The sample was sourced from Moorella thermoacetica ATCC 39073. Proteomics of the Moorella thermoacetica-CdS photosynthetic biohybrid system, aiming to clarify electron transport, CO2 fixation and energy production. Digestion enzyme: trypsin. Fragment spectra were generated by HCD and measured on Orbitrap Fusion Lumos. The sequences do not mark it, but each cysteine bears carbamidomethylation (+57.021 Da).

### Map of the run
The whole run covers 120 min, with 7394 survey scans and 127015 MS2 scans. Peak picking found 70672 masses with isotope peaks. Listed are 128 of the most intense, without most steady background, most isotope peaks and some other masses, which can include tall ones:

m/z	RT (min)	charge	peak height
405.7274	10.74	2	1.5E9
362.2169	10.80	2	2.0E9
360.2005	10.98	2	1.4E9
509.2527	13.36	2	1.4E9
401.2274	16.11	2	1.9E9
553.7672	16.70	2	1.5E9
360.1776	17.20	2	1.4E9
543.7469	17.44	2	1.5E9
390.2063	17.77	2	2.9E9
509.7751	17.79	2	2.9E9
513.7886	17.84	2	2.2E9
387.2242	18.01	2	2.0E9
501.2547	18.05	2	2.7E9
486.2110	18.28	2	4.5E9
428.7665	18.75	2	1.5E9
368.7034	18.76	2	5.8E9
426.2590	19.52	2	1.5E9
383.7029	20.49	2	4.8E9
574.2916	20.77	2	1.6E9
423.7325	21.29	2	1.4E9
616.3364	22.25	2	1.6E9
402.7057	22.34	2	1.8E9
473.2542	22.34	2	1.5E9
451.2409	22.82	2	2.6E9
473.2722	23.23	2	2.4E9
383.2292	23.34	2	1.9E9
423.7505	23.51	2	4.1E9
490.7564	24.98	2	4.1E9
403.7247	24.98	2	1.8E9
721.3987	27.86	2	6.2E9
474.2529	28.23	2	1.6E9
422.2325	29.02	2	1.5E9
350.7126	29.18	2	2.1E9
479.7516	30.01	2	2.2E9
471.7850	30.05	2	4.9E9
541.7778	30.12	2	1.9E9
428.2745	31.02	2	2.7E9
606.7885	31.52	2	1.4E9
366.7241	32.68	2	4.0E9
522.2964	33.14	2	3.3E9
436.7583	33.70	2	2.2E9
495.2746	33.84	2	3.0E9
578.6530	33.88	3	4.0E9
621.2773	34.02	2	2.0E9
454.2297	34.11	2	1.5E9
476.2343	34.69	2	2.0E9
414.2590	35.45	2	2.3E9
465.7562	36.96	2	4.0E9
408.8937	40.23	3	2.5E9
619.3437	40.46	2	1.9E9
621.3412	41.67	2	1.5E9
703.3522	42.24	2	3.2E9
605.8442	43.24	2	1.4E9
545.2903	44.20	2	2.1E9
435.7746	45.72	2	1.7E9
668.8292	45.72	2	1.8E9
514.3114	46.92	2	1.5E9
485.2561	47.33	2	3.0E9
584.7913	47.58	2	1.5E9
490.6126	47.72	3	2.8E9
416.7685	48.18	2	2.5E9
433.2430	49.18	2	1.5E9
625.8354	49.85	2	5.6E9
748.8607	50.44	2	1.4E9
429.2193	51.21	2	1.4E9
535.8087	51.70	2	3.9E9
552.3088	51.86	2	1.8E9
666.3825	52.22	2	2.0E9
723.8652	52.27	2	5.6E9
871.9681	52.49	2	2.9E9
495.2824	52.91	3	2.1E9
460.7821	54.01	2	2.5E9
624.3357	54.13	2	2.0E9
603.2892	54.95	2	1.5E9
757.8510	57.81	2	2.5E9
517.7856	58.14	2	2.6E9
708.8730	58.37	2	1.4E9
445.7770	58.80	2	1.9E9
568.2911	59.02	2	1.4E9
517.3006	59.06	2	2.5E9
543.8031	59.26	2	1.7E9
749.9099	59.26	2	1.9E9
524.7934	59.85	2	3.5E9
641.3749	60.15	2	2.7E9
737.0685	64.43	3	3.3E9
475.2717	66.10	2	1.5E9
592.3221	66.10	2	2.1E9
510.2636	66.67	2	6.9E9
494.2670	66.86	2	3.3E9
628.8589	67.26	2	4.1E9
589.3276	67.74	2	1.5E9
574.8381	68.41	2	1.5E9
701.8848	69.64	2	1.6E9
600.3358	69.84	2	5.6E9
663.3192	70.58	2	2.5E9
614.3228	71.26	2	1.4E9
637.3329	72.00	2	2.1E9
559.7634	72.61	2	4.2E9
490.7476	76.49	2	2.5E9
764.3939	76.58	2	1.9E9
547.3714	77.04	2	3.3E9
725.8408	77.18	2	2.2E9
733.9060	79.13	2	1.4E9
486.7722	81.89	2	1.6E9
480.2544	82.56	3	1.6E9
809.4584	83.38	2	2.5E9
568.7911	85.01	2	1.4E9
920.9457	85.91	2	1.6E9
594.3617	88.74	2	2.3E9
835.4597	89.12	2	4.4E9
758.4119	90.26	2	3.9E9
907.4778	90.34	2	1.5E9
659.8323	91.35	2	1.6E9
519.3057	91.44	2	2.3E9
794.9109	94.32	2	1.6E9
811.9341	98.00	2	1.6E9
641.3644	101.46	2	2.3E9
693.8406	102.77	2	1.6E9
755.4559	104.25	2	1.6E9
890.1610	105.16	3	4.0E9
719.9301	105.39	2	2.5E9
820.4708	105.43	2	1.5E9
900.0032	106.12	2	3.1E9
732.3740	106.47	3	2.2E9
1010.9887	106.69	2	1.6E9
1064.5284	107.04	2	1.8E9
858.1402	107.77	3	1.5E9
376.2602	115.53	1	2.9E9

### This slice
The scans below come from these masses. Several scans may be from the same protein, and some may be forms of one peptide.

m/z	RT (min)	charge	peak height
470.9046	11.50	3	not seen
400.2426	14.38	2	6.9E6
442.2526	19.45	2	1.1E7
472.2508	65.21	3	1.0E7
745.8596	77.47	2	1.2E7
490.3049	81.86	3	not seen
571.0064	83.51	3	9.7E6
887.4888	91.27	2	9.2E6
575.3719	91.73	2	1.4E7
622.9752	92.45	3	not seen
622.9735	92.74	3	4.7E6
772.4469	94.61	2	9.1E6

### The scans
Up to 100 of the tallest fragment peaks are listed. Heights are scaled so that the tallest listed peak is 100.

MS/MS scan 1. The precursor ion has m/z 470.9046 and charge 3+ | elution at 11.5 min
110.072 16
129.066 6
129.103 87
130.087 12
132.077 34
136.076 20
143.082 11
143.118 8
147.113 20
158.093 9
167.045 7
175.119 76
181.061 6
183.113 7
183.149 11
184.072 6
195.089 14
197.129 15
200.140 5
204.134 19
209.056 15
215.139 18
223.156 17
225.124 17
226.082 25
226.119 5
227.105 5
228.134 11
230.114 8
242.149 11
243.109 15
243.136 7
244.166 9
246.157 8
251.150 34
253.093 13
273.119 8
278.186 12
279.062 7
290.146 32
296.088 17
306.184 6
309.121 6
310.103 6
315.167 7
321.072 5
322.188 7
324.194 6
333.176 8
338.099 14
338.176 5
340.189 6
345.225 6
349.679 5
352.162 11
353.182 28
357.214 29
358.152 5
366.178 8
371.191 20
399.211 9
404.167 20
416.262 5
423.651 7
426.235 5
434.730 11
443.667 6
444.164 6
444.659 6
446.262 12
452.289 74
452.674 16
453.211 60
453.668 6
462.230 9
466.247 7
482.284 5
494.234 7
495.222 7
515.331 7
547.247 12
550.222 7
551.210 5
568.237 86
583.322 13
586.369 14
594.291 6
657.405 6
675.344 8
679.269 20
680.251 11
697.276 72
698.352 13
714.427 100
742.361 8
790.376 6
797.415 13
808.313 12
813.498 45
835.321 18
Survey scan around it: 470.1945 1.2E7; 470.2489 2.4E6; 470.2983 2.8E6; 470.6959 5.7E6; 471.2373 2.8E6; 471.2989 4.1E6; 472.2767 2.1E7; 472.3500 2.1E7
Call: not identified
Part of the spectrum fits: KVGAAVVAAR, charge 2, m/z 471.30; its peaks: y1 = 175.12 | y2 = 246.16 | y4 = 416.26 | y5 = 515.33 | y6 = 586.37 | y7 = 657.41 | y8 = 714.43 | y9 = 813.50

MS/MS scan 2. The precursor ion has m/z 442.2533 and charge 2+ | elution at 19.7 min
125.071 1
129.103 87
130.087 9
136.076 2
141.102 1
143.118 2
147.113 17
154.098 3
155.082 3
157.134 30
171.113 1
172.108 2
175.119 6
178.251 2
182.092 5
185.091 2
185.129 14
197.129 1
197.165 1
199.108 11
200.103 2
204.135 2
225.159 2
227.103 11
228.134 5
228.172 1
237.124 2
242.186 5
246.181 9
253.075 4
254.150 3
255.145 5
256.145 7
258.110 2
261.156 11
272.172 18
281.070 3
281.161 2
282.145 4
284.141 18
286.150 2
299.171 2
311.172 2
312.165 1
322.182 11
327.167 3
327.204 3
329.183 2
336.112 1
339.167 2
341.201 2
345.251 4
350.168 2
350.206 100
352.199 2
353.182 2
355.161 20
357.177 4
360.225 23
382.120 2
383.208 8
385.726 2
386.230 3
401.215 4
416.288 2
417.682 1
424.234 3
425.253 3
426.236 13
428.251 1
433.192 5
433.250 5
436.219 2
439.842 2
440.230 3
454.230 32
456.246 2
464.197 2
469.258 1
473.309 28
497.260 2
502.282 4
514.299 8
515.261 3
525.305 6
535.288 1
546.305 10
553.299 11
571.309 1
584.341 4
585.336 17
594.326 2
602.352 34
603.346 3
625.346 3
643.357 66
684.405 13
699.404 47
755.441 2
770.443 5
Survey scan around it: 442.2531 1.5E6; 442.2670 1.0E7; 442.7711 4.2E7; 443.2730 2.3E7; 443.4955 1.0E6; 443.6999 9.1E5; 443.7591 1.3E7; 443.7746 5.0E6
Call: QAVAIEPR
P(correct): 0.90
Alternatives: none
Labelled peaks: y1 = 175.12 | y2 = 272.17 | y3 = 401.22 | y4 = 514.30 | y5 = 585.34 | y6 = 684.41 | y7 = 755.44 | b2 = 200.10 | b3 = 299.17 | y2-17 = 255.15 | y3-18 = 383.21 | b2-18 = 182.09 | b3-18 = 281.16 | b3-17 = 282.15 | b4-18 = 352.20 | b4-17 = 353.18 | b6-18 = 594.33 | a2 = 172.11 | precursor-18^2 = 433.25
Likely also present: LKPWVGGK, charge 2, m/z 442.77; its peaks: y1 = 147.11 | y2 = 204.14 | b2 = 242.19 | y3 = 261.16 | y4 = 360.23 | y5 = 546.31 | y6 = 643.36

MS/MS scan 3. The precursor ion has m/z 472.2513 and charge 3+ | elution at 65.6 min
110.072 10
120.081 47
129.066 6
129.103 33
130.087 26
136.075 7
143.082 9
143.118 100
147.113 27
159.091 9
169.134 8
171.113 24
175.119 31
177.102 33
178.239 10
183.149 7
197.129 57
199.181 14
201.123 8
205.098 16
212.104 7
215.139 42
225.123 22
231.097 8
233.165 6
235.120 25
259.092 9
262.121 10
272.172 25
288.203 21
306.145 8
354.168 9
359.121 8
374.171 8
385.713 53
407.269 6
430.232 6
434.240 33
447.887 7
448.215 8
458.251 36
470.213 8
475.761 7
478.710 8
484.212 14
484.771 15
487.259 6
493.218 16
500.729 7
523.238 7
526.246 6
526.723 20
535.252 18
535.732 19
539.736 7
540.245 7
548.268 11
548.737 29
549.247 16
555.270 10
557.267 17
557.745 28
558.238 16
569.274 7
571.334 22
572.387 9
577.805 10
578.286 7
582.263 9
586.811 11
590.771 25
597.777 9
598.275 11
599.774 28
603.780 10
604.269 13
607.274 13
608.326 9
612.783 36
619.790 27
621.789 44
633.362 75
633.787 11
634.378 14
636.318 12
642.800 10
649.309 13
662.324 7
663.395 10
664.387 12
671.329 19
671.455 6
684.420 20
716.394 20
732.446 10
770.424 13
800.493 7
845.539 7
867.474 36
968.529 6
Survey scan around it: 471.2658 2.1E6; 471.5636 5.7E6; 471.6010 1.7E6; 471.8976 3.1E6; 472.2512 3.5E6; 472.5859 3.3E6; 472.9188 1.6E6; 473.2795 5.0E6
Call: ELGFTPHPEFLK
P(correct): 0.99
Alternatives: none
Labelled peaks: y1 = 147.11 | y3 = 407.27 | y5 = 633.36 | y6 = 770.42 | y6^2 = 385.71 | y7 = 867.47 | y7^2 = 434.24 | y8 = 968.53 | y8^2 = 484.77 | y10^2 = 586.81 | b5 = 548.27 | b10^2 = 578.29 | y1-18 = 129.10 | y1-17 = 130.09 | y8-18^2 = 475.76 | y10-18^2 = 577.81 | b2-18 = 225.12 | b10-18^2 = 569.27 | a2 = 215.14 | internal GFT = 306.15 | internal PEF = 374.17 | internal PEFL = 487.26 | imm. H = 110.07 | imm. F = 120.08

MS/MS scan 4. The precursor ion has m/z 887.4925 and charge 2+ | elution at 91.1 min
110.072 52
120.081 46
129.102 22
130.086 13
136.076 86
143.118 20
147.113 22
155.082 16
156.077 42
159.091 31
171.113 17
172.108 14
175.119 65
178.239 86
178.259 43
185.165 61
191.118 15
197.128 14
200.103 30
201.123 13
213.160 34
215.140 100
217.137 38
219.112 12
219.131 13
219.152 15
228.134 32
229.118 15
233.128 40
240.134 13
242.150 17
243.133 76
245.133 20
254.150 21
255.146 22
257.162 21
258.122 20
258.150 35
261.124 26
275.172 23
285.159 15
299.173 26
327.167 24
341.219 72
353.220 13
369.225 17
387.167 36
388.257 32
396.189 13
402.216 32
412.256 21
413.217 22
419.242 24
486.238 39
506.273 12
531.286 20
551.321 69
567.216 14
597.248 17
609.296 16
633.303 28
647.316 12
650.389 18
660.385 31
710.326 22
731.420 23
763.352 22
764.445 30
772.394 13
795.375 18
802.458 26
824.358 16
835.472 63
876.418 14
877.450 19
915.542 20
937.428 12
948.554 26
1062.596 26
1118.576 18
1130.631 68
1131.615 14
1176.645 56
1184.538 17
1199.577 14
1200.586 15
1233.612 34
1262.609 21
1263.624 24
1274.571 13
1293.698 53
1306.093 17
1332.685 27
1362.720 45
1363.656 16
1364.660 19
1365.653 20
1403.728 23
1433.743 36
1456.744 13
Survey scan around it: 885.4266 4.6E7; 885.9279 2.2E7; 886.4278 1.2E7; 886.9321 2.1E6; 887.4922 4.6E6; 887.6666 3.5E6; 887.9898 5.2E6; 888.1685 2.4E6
Call: IVQAWNNLANVYLQK
P(correct): 0.90
Alternatives: none
Labelled peaks: y1 = 147.11 | y2 = 275.17 | y3 = 388.26 | y4 = 551.32 | y5 = 650.39 | y7 = 835.47 | y8 = 948.55 | y9 = 1062.60 | y10 = 1176.65 | y11 = 1362.72 | b2 = 213.16 | b3 = 341.22 | b4 = 412.26 | y1-18 = 129.10 | y1-17 = 130.09 | y2-18 = 257.16 | a2 = 185.17 | internal ANV = 285.16 | internal VQA = 299.17 | internal NNLA = 413.22 | imm. Y = 136.08 | imm. W = 159.09
Likely also present: GYPYYGGTLAAPIFQR, charge 2, m/z 887.45; its peaks: y1 = 175.12 | y5 = 660.39 | y6 = 731.42 | y7 = 802.46 | y8 = 915.54 | y11 = 1130.63 | y12 = 1293.70

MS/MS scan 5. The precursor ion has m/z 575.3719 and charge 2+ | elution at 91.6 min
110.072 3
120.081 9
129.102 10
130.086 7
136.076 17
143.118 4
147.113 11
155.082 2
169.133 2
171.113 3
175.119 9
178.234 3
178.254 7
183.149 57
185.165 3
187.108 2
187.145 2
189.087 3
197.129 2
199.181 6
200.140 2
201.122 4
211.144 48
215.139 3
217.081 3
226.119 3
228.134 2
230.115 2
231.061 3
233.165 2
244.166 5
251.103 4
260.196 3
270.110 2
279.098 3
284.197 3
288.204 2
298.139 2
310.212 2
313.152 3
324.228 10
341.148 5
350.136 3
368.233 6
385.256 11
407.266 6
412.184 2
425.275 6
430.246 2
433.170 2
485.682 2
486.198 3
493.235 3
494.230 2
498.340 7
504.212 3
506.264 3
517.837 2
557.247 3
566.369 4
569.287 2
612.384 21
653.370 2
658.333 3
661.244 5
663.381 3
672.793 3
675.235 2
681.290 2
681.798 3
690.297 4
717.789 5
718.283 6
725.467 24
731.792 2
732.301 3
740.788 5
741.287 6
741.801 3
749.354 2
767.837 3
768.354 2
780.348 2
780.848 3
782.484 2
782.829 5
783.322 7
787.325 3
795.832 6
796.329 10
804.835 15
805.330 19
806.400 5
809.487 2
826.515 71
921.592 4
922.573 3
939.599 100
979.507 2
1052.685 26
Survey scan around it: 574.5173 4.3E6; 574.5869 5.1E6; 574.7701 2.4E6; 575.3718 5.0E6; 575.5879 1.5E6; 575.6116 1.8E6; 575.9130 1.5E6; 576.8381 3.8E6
Call: PLLTLNLPIR
P(correct): 0.99
Alternatives: none
Labelled peaks: y1 = 175.12 | y2 = 288.20 | y3 = 385.26 | y4 = 498.34 | y5 = 612.38 | y6 = 725.47 | y7 = 826.52 | y8 = 939.60 | y9 = 1052.69 | b2 = 211.14 | b3 = 324.23 | b4 = 425.28 | y3-17 = 368.23 | y7-17 = 809.49 | y8-18 = 921.59 | y8-17 = 922.57 | y9-18^2 = 517.84 | b4-18 = 407.27 | a2 = 183.15 | precursor-18^2 = 566.37 | internal LT-28 = 187.15 | internal LT-18 = 197.13 | internal LN-28 = 200.14 | internal LT = 215.14 | internal LN = 228.13

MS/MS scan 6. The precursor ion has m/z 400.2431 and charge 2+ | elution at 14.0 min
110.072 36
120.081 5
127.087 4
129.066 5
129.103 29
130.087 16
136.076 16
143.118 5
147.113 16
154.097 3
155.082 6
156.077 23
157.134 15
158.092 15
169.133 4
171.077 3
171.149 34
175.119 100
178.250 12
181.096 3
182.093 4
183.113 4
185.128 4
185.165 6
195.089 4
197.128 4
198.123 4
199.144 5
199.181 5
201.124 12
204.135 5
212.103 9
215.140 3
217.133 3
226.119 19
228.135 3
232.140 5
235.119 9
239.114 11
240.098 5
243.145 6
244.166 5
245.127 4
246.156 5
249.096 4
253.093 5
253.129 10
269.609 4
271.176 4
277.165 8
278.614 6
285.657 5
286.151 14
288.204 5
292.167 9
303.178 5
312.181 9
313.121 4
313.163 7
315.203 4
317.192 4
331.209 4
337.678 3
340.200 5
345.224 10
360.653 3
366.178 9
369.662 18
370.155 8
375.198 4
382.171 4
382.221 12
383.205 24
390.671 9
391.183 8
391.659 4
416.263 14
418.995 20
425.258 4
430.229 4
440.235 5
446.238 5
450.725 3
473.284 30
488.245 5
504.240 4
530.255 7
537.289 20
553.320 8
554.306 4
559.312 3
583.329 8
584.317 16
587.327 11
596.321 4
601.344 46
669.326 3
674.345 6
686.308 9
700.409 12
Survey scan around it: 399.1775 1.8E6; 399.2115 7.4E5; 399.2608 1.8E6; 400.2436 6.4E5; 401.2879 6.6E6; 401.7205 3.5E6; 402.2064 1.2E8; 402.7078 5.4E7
Call: VVQGAGLR
P(correct): 0.99
Alternatives: none
Labelled peaks: y1 = 175.12 | y2 = 288.20 | y3 = 345.22 | y4 = 416.26 | y5 = 473.28 | y6 = 601.34 | y7 = 700.41 | b2 = 199.14 | y1-17 = 158.09 | y2-17 = 271.18 | y6-17 = 584.32 | a2 = 171.15

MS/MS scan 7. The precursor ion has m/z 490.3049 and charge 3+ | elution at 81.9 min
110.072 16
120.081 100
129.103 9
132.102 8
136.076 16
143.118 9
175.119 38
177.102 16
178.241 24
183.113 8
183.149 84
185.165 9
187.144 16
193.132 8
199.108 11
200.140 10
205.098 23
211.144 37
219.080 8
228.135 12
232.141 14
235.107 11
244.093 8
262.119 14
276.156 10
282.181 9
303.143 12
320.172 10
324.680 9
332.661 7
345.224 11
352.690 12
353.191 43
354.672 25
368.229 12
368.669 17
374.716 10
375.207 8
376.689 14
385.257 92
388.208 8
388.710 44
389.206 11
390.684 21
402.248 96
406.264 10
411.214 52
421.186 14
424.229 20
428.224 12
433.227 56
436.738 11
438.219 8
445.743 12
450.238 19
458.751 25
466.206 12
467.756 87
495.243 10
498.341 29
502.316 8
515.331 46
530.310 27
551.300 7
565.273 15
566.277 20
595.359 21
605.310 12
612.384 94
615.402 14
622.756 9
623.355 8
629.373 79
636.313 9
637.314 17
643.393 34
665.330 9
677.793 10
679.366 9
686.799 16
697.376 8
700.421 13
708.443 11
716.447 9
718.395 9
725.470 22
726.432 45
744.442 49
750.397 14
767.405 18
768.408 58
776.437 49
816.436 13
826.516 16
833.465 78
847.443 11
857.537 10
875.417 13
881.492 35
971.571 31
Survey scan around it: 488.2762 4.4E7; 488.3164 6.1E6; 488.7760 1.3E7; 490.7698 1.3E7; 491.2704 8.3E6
Relative to scan 5, this peptide measures about 319.16 Da heavier. Recurring here: scan 5's y1, y3, y4, y5, y6 and y7. Shifted by that mass: scan 5's b2 to 530.31 (b4 here), b3 to 643.39 (b5 here), b4 to 744.44 (b6 here).
Call: YRPLLTLNLPIR
P(correct): 0.99
Alternatives: none
Labelled peaks: y1 = 175.12 | y3 = 385.26 | y3^2 = 193.13 | y4 = 498.34 | y5 = 612.38 | y6 = 725.47 | y7 = 826.52 | b2 = 320.17 | b4 = 530.31 | b5 = 643.39 | b6 = 744.44 | b8 = 971.57 | y3-17 = 368.23 | y5-17 = 595.36 | y6-17 = 708.44 | b2-17 = 303.14 | b6-18 = 726.43 | a4 = 502.32 | a5 = 615.40 | a6 = 716.45 | imm. Y = 136.08

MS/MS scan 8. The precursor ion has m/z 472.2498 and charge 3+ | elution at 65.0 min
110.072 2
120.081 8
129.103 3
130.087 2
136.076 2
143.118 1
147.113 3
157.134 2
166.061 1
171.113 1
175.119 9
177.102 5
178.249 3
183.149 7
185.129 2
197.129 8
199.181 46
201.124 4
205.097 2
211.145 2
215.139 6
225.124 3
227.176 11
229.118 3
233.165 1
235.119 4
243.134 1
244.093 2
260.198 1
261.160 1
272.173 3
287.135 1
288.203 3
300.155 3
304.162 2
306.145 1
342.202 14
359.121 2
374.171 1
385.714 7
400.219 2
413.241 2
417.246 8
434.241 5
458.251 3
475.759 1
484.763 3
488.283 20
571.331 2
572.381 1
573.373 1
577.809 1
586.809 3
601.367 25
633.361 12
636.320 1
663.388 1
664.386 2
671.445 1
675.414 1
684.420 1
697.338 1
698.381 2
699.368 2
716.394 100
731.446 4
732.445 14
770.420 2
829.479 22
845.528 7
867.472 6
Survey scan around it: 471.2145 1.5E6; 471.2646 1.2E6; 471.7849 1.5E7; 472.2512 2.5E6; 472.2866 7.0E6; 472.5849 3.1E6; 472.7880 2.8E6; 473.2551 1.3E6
The same precursor as scan 3. Shared peaks include scan 3's y1, y5, y6, y6^2, y7, y7^2, y8^2 and y10^2.
Call: ELGFTPHPEFLK
P(correct): 0.99
Alternatives: none
Labelled peaks: y1 = 147.11 | y2 = 260.20 | y5 = 633.36 | y6 = 770.42 | y6^2 = 385.71 | y7 = 867.47 | y7^2 = 434.24 | y8^2 = 484.76 | y10^2 = 586.81 | b2 = 243.13 | b3 = 300.16 | y1-18 = 129.10 | y1-17 = 130.09 | y8-18^2 = 475.76 | y10-18^2 = 577.81 | b2-18 = 225.12 | a2 = 215.14 | imm. H = 110.07 | imm. F = 120.08
Likely also present: LLDLALER, charge 2, m/z 471.78; its peaks: y1 = 175.12 | b2 = 227.18 | y2 = 304.16 | b3 = 342.20 | y3 = 417.25 | y4 = 488.28 | y5 = 601.37 | y6 = 716.39 | y7 = 829.48

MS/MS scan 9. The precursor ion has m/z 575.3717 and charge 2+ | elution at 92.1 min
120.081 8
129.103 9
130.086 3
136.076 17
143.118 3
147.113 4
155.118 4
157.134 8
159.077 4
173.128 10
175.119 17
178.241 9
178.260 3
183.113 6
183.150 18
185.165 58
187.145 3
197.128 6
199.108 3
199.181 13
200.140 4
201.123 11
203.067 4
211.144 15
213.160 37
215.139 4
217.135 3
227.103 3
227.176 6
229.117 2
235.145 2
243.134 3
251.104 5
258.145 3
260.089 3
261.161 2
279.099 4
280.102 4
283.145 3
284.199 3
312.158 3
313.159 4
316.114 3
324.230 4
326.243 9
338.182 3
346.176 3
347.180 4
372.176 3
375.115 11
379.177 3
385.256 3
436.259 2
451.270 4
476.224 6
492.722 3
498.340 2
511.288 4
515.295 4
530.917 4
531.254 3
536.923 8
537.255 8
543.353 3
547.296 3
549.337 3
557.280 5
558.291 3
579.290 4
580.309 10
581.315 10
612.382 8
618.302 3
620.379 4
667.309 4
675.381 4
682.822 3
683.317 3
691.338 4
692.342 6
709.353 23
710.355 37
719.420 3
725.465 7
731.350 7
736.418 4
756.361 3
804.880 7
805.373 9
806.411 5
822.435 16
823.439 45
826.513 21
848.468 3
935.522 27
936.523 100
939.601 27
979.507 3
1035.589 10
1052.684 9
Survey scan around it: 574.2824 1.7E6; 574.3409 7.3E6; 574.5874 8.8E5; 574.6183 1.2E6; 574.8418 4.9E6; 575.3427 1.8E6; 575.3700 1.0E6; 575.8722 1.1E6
The same precursor as scan 5. Recurring here: scan 5's y1, y3, y4, y5, y6, y7, y8 and y9.
Call: PLLTLNLPIR
P(correct): 0.90
Alternatives: none
Labelled peaks: y1 = 175.12 | y3 = 385.26 | y4 = 498.34 | y5 = 612.38 | y6 = 725.47 | y7 = 826.51 | y8 = 939.60 | y9 = 1052.68 | b2 = 211.14 | b3 = 324.23 | a2 = 183.15

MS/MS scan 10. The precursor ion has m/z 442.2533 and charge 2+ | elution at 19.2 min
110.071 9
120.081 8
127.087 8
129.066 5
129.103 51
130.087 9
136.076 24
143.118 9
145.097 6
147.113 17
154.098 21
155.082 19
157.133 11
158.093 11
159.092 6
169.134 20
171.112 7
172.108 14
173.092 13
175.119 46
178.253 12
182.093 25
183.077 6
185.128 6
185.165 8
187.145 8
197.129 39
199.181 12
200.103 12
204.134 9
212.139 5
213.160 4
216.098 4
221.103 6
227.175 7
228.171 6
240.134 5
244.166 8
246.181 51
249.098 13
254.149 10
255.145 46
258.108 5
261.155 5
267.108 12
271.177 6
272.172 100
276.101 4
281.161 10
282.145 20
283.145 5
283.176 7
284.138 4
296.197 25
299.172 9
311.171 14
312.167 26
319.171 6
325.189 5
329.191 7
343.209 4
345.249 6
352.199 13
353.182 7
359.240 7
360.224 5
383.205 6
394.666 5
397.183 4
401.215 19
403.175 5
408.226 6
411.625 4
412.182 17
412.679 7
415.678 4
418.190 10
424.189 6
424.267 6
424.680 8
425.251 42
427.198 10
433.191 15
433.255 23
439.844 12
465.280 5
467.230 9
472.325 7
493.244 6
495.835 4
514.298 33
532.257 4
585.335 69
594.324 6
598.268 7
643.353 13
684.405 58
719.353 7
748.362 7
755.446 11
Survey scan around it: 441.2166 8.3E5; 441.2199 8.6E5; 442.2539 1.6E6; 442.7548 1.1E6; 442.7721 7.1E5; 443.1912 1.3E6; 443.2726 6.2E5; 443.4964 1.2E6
The same precursor as scan 2 and at about the same time. Shared peaks include scan 2's b3, y1, y2, y3, y4, y5, y6 and y7.
Call: QAVAIEPR
P(correct): 0.99
Alternatives: none
Labelled peaks: y1 = 175.12 | y2 = 272.17 | y3 = 401.22 | y4 = 514.30 | y5 = 585.34 | y6 = 684.41 | y7 = 755.45 | b2 = 200.10 | b3 = 299.17 | y1-17 = 158.09 | y2-17 = 255.15 | y3-18 = 383.21 | b2-18 = 182.09 | b2-17 = 183.08 | b3-18 = 281.16 | b3-17 = 282.15 | b4-18 = 352.20 | b4-17 = 353.18 | b5-18 = 465.28 | b6-18 = 594.32 | a2 = 172.11 | a3 = 271.18 | internal AV-28 = 143.12 | internal AI-28 = 157.13 | internal AV = 171.11 | internal AI = 185.13

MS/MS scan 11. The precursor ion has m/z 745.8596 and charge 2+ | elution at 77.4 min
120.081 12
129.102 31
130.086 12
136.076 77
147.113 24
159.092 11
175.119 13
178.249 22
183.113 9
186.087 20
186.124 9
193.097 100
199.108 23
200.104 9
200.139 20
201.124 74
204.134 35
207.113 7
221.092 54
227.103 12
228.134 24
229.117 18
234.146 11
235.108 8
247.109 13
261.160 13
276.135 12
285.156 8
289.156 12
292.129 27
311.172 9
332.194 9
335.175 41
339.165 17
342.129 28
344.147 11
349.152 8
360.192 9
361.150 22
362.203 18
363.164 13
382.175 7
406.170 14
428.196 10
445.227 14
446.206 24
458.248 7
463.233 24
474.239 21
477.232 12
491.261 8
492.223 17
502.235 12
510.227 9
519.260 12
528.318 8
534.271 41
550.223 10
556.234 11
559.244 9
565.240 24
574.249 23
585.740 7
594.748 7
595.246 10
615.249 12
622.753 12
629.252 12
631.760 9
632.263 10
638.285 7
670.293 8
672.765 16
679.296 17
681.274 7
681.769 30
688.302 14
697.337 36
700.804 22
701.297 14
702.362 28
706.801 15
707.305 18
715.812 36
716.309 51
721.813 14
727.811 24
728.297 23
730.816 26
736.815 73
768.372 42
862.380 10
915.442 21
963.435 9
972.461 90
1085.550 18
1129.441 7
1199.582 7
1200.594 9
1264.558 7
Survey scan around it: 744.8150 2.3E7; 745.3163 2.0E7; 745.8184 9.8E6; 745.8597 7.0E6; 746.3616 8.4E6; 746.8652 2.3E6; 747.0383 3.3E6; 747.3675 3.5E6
Call: GYANLGFAYAQMGK
P(correct): 0.99
Alternatives: none
Labelled peaks: y1 = 147.11 | y2 = 204.13 | y3 = 335.18 | y4 = 463.23 | y5 = 534.27 | y6 = 697.34 | y7 = 768.37 | y8 = 915.44 | y9 = 972.46 | y10 = 1085.55 | y11 = 1199.58 | b2 = 221.09 | b3 = 292.13 | b4 = 406.17 | b5 = 519.26 | y1-18 = 129.10 | y1-17 = 130.09 | y2-18 = 186.12 | y4-17 = 446.21 | b5-17 = 502.24 | a2 = 193.10 | a5 = 491.26 | internal GFA = 276.14 | internal NLG = 285.16 | internal YAN = 349.15 | internal YAQ = 363.16 | internal FAY = 382.18 | imm. F = 120.08 | imm. Y = 136.08 | y11 M+1 = 1200.59

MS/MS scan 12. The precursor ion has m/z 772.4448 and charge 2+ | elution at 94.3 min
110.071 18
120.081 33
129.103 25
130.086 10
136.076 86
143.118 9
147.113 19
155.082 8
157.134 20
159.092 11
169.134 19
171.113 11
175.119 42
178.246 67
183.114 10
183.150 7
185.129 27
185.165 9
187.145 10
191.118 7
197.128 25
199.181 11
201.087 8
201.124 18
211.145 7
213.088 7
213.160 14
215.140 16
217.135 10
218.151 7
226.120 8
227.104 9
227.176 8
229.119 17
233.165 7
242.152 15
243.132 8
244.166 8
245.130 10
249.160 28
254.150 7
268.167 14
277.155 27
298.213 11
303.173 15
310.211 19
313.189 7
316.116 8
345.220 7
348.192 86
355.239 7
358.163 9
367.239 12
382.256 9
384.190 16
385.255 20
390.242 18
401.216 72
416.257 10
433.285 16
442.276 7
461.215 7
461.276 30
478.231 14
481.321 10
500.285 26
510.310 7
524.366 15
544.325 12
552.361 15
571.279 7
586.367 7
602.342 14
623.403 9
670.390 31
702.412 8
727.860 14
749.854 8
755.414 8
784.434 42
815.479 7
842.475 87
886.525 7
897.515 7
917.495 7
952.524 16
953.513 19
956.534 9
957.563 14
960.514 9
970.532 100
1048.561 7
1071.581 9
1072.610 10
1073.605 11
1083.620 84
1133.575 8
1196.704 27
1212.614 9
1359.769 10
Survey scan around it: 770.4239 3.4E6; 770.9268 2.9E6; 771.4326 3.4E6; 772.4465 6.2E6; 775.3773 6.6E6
Call: ALYLLQATGIVPER
P(correct): 0.99
Alternatives: none
Labelled peaks: y1 = 175.12 | y3 = 401.22 | y4 = 500.29 | y6 = 670.39 | y8 = 842.48 | y9 = 970.53 | y10 = 1083.62 | y11 = 1196.70 | y12 = 1359.77 | b2 = 185.13 | b3 = 348.19 | b4 = 461.28 | y3-17 = 384.19 | y9-18 = 952.52 | y9-17 = 953.51 | a2 = 157.13 | a4 = 433.29 | internal GI-28 = 143.12 | internal VP-28 = 169.13 | internal GI = 171.11 | internal IV-28 = 185.17 | internal VP = 197.13 | internal LL-28 = 199.18 | internal IV = 213.16 | internal PE = 227.10 | internal LL = 227.18 | internal LQ = 242.15 | internal LY-28 = 249.16 | internal LY = 277.16 | internal IVP = 310.21 | internal LQA = 313.19 | internal LYL = 390.24 | imm. Y = 136.08

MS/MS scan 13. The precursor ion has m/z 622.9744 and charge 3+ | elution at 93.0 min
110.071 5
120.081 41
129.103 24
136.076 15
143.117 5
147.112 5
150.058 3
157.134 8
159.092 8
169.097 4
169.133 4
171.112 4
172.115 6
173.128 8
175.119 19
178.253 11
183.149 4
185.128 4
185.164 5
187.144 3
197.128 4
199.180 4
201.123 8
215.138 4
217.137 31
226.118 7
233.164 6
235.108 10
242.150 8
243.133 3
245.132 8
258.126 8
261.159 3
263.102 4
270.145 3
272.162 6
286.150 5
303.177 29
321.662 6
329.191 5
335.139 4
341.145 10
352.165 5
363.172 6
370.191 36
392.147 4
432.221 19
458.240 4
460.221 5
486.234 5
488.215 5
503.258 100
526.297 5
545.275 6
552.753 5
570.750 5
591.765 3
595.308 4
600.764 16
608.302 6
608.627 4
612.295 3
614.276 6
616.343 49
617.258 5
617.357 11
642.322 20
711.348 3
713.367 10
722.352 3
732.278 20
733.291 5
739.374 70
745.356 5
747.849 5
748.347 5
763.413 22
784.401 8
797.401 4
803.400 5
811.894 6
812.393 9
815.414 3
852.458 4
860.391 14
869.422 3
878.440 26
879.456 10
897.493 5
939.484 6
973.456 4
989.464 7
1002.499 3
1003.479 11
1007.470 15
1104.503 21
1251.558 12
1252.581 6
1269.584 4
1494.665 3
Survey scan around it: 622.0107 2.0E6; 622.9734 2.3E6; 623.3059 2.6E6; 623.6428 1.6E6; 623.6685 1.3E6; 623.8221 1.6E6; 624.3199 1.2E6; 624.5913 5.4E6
Call: MLKPQDFEDFIAEQR
P(correct): 0.99
Alternatives: none
Labelled peaks: y1 = 175.12 | y2 = 303.18 | y3 = 432.22 | y4 = 503.26 | y5 = 616.34 | y6 = 763.41 | y7 = 878.44 | y8 = 1007.47 | y10 = 1269.58 | y12^2 = 747.85 | y13^2 = 811.89 | b2 = 245.13 | b6 = 713.37 | b8 = 989.46 | b9 = 1104.50 | b9^2 = 552.75 | b10 = 1251.56 | y2-17 = 286.15 | y4-17 = 486.23 | a2 = 217.14 | internal PQ = 226.12 | internal FI-28 = 233.16 | internal DF-28 = 235.11 | internal FI = 261.16 | internal DF = 263.10 | internal PQD = 341.15 | internal DFE = 392.15 | internal PQDF = 488.22 | internal PQDFE = 617.26 | imm. F = 120.08 | y12^2 M+1 = 748.35 | y13^2 M+1 = 812.39
Likely also present: ALNNLMASLSLPPSEGPR, charge 3, m/z 623.00; its peaks: b2 = 185.13 | y3 = 329.19 | y4 = 458.24 | b5 = 526.30 | y6 = 642.32 | y7 = 739.37 | b8 = 815.41 | y8 = 852.46 | y9 = 939.48

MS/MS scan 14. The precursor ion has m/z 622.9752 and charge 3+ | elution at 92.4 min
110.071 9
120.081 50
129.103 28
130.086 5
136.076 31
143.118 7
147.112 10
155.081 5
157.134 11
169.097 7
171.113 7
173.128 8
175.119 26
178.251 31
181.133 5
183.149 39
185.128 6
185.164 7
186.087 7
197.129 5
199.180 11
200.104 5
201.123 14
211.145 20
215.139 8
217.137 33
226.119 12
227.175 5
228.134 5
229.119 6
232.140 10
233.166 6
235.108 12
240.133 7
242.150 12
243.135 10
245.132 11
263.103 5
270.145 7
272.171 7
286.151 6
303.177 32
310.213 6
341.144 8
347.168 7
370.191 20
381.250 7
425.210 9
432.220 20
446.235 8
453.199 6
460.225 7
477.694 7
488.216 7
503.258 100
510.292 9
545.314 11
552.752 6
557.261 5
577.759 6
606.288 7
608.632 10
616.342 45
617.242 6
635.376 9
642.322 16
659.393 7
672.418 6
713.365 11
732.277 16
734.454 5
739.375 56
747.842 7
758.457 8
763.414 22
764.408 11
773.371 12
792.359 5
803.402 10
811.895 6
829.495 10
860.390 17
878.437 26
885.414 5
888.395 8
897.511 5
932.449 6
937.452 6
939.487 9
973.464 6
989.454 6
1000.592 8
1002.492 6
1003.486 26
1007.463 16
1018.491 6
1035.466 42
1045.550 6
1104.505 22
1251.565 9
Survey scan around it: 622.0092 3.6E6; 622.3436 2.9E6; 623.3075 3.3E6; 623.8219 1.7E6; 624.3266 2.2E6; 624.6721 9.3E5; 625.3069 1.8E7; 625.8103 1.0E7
The same precursor as scan 13. Shared peaks include that scan's y2, y3, y4, y5, y6, y7, y12^2 and y13^2.
Call: MLKPQDFEDFIAEQR
P(correct): 0.99
Alternatives: none
Labelled peaks: y1 = 175.12 | y2 = 303.18 | y3 = 432.22 | y4 = 503.26 | y5 = 616.34 | y6 = 763.41 | y7 = 878.44 | y12^2 = 747.84 | y13^2 = 811.90 | b2 = 245.13 | b6 = 713.37 | b9 = 1104.51 | b9^2 = 552.75 | b10 = 1251.57 | y2-17 = 286.15 | a2 = 217.14 | internal PQD = 341.14 | internal PQDF = 488.22 | imm. F = 120.08

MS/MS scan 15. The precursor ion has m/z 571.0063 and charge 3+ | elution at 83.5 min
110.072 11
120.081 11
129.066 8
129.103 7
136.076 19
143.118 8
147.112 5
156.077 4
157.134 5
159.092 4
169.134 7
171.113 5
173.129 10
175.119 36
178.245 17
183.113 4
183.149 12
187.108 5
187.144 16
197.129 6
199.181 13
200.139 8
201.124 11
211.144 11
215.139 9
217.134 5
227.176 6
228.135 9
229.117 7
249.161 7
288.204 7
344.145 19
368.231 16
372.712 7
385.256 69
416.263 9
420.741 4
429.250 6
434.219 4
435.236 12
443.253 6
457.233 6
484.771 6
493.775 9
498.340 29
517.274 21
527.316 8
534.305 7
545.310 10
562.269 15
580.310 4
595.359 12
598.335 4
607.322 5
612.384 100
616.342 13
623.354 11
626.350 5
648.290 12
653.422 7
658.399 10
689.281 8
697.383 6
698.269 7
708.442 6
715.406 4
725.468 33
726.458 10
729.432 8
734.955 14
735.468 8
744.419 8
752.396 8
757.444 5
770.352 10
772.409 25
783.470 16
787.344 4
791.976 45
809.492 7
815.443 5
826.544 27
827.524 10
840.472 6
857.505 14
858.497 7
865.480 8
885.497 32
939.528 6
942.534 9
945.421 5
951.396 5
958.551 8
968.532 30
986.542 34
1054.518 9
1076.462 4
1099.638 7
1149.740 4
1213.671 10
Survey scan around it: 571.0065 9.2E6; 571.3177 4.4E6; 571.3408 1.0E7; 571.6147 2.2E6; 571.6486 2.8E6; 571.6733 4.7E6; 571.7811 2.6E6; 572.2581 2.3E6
Against scan 7, this peptide measures about 242.10 Da heavier. Recurring here: that scan's y1, y3, y4, y5 and y6. Shifted by that mass: that scan's b2 to 562.27 (b5 here), b4 to 772.41 (b7 here), b5 to 885.50 (b8 here), b6 to 986.54 (b9 here), b8 to 1213.67 (b11 here).
Call: GANYRPLLTLNLPIR
P(correct): 0.99
Alternatives: none
Labelled peaks: y1 = 175.12 | y2 = 288.20 | y3 = 385.26 | y4 = 498.34 | y5 = 612.38 | y6 = 725.47 | y10 = 1149.74 | y11^2 = 653.42 | y12^2 = 734.96 | y13^2 = 791.98 | b2 = 129.07 | b5 = 562.27 | b7 = 772.41 | b8 = 885.50 | b8^2 = 443.25 | b9 = 986.54 | b9^2 = 493.78 | b11 = 1213.67 | y3-17 = 368.23 | y5-17 = 595.36 | y6-17 = 708.44 | y7-17 = 809.49 | y13-17^2 = 783.47 | b9-18 = 968.53 | b9-18^2 = 484.77 | b11-18^2 = 598.34 | a7 = 744.42 | a8 = 857.51 | a9 = 958.55 | internal PL-28 = 183.15 | internal LT-28 = 187.14 | internal LT-18 = 197.13 | internal LL-28 = 199.18 | internal LN-28 = 200.14 | internal PL = 211.14 | internal LT = 215.14 | internal LL = 227.18 | internal LN = 228.14 | imm. Y = 136.08

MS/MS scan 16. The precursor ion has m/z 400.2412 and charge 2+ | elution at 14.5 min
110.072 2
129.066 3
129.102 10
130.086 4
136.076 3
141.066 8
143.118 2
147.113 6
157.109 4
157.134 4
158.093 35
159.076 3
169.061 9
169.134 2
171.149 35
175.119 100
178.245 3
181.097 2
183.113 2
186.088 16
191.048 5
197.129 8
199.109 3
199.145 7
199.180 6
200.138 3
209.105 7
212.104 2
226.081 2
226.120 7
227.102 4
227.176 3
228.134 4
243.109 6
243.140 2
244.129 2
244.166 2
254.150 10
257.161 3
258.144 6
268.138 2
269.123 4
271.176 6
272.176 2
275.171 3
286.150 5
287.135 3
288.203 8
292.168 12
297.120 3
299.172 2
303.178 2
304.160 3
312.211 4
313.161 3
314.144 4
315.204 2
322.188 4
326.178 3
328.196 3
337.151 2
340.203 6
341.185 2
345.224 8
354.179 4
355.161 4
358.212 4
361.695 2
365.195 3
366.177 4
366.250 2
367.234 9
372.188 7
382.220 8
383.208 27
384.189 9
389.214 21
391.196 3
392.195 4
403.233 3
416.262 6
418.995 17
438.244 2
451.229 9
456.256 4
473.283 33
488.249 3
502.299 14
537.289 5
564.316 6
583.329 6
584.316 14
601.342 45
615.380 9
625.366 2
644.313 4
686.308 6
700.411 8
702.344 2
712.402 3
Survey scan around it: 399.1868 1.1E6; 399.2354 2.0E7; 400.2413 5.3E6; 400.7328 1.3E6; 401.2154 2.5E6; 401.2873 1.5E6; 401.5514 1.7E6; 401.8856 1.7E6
The same precursor as scan 6 and at about the same time. The peaks in common include that scan's b2, y1, y2, y3, y4, y5, y6 and y7.
Call: VVQGAGLR
P(correct): 0.90
Alternatives: none
Labelled peaks: y1 = 175.12 | y2 = 288.20 | y3 = 345.22 | y4 = 416.26 | y5 = 473.28 | y6 = 601.34 | y7 = 700.41 | b2 = 199.15 | b7 = 625.37 | y1-18 = 157.11 | y1-17 = 158.09 | y2-17 = 271.18 | y3-17 = 328.20 | y5-17 = 456.26 | y6-17 = 584.32 | a2 = 171.15 | internal GA = 129.07 | internal QG = 186.09 | internal VQ-28 = 200.14 | internal VQ = 228.13 | internal GAGL = 299.17 | internal QGAG = 314.14

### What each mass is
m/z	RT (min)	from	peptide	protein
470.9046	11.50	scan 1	unlabelled	-
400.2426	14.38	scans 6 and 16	VVQGAGLR	Putative Se/S carrier protein-like domain-containing protein (Q2RIM4)
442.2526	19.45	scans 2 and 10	QAVAIEPR	Uncharacterized protein (Q2RI35)
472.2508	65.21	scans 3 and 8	ELGFTPHPEFLK	Uncharacterized protein (Q2RI35)
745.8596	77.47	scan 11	GYANLGFAYAQMGK	Uncharacterized protein (Q2RI35)
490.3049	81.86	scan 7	YRPLLTLNLPIR	RNA 2',3'-cyclic phosphodiesterase (Q2RJJ7)
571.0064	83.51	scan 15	GANYRPLLTLNLPIR	RNA 2',3'-cyclic phosphodiesterase (Q2RJJ7)
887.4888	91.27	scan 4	IVQAWNNLANVYLQK	Uncharacterized protein (Q2RI35)
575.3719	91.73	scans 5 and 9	PLLTLNLPIR	RNA 2',3'-cyclic phosphodiesterase (Q2RJJ7)
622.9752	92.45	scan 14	MLKPQDFEDFIAEQR	Uncharacterized protein (Q2RI35)
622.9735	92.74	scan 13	MLKPQDFEDFIAEQR	Uncharacterized protein (Q2RI35)
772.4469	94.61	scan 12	ALYLLQATGIVPER	Putative Se/S carrier protein-like domain-containing protein (Q2RIM4)

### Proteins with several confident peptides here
- Scans 2, 3, 4, 8, 10, 11, 13 and 14: 5 peptides of Uncharacterized protein (Moth_1598, Q2RI35). These scans cover residues 1-15, 84-91, 95-108, 126-140 and 189-200 of its 208 residues.
- Scans 5, 7, 9 and 15: 3 peptides of RNA 2',3'-cyclic phosphodiesterase (Moth_1078, Q2RJJ7). These scans cover residues 170-184 of its 185 residues.
- Scans 6, 12 and 16: 2 peptides of Putative Se/S carrier protein-like domain-containing protein (Moth_1402, Q2RIM4). These scans cover residues 21-28 and 56-69 of its 87 residues.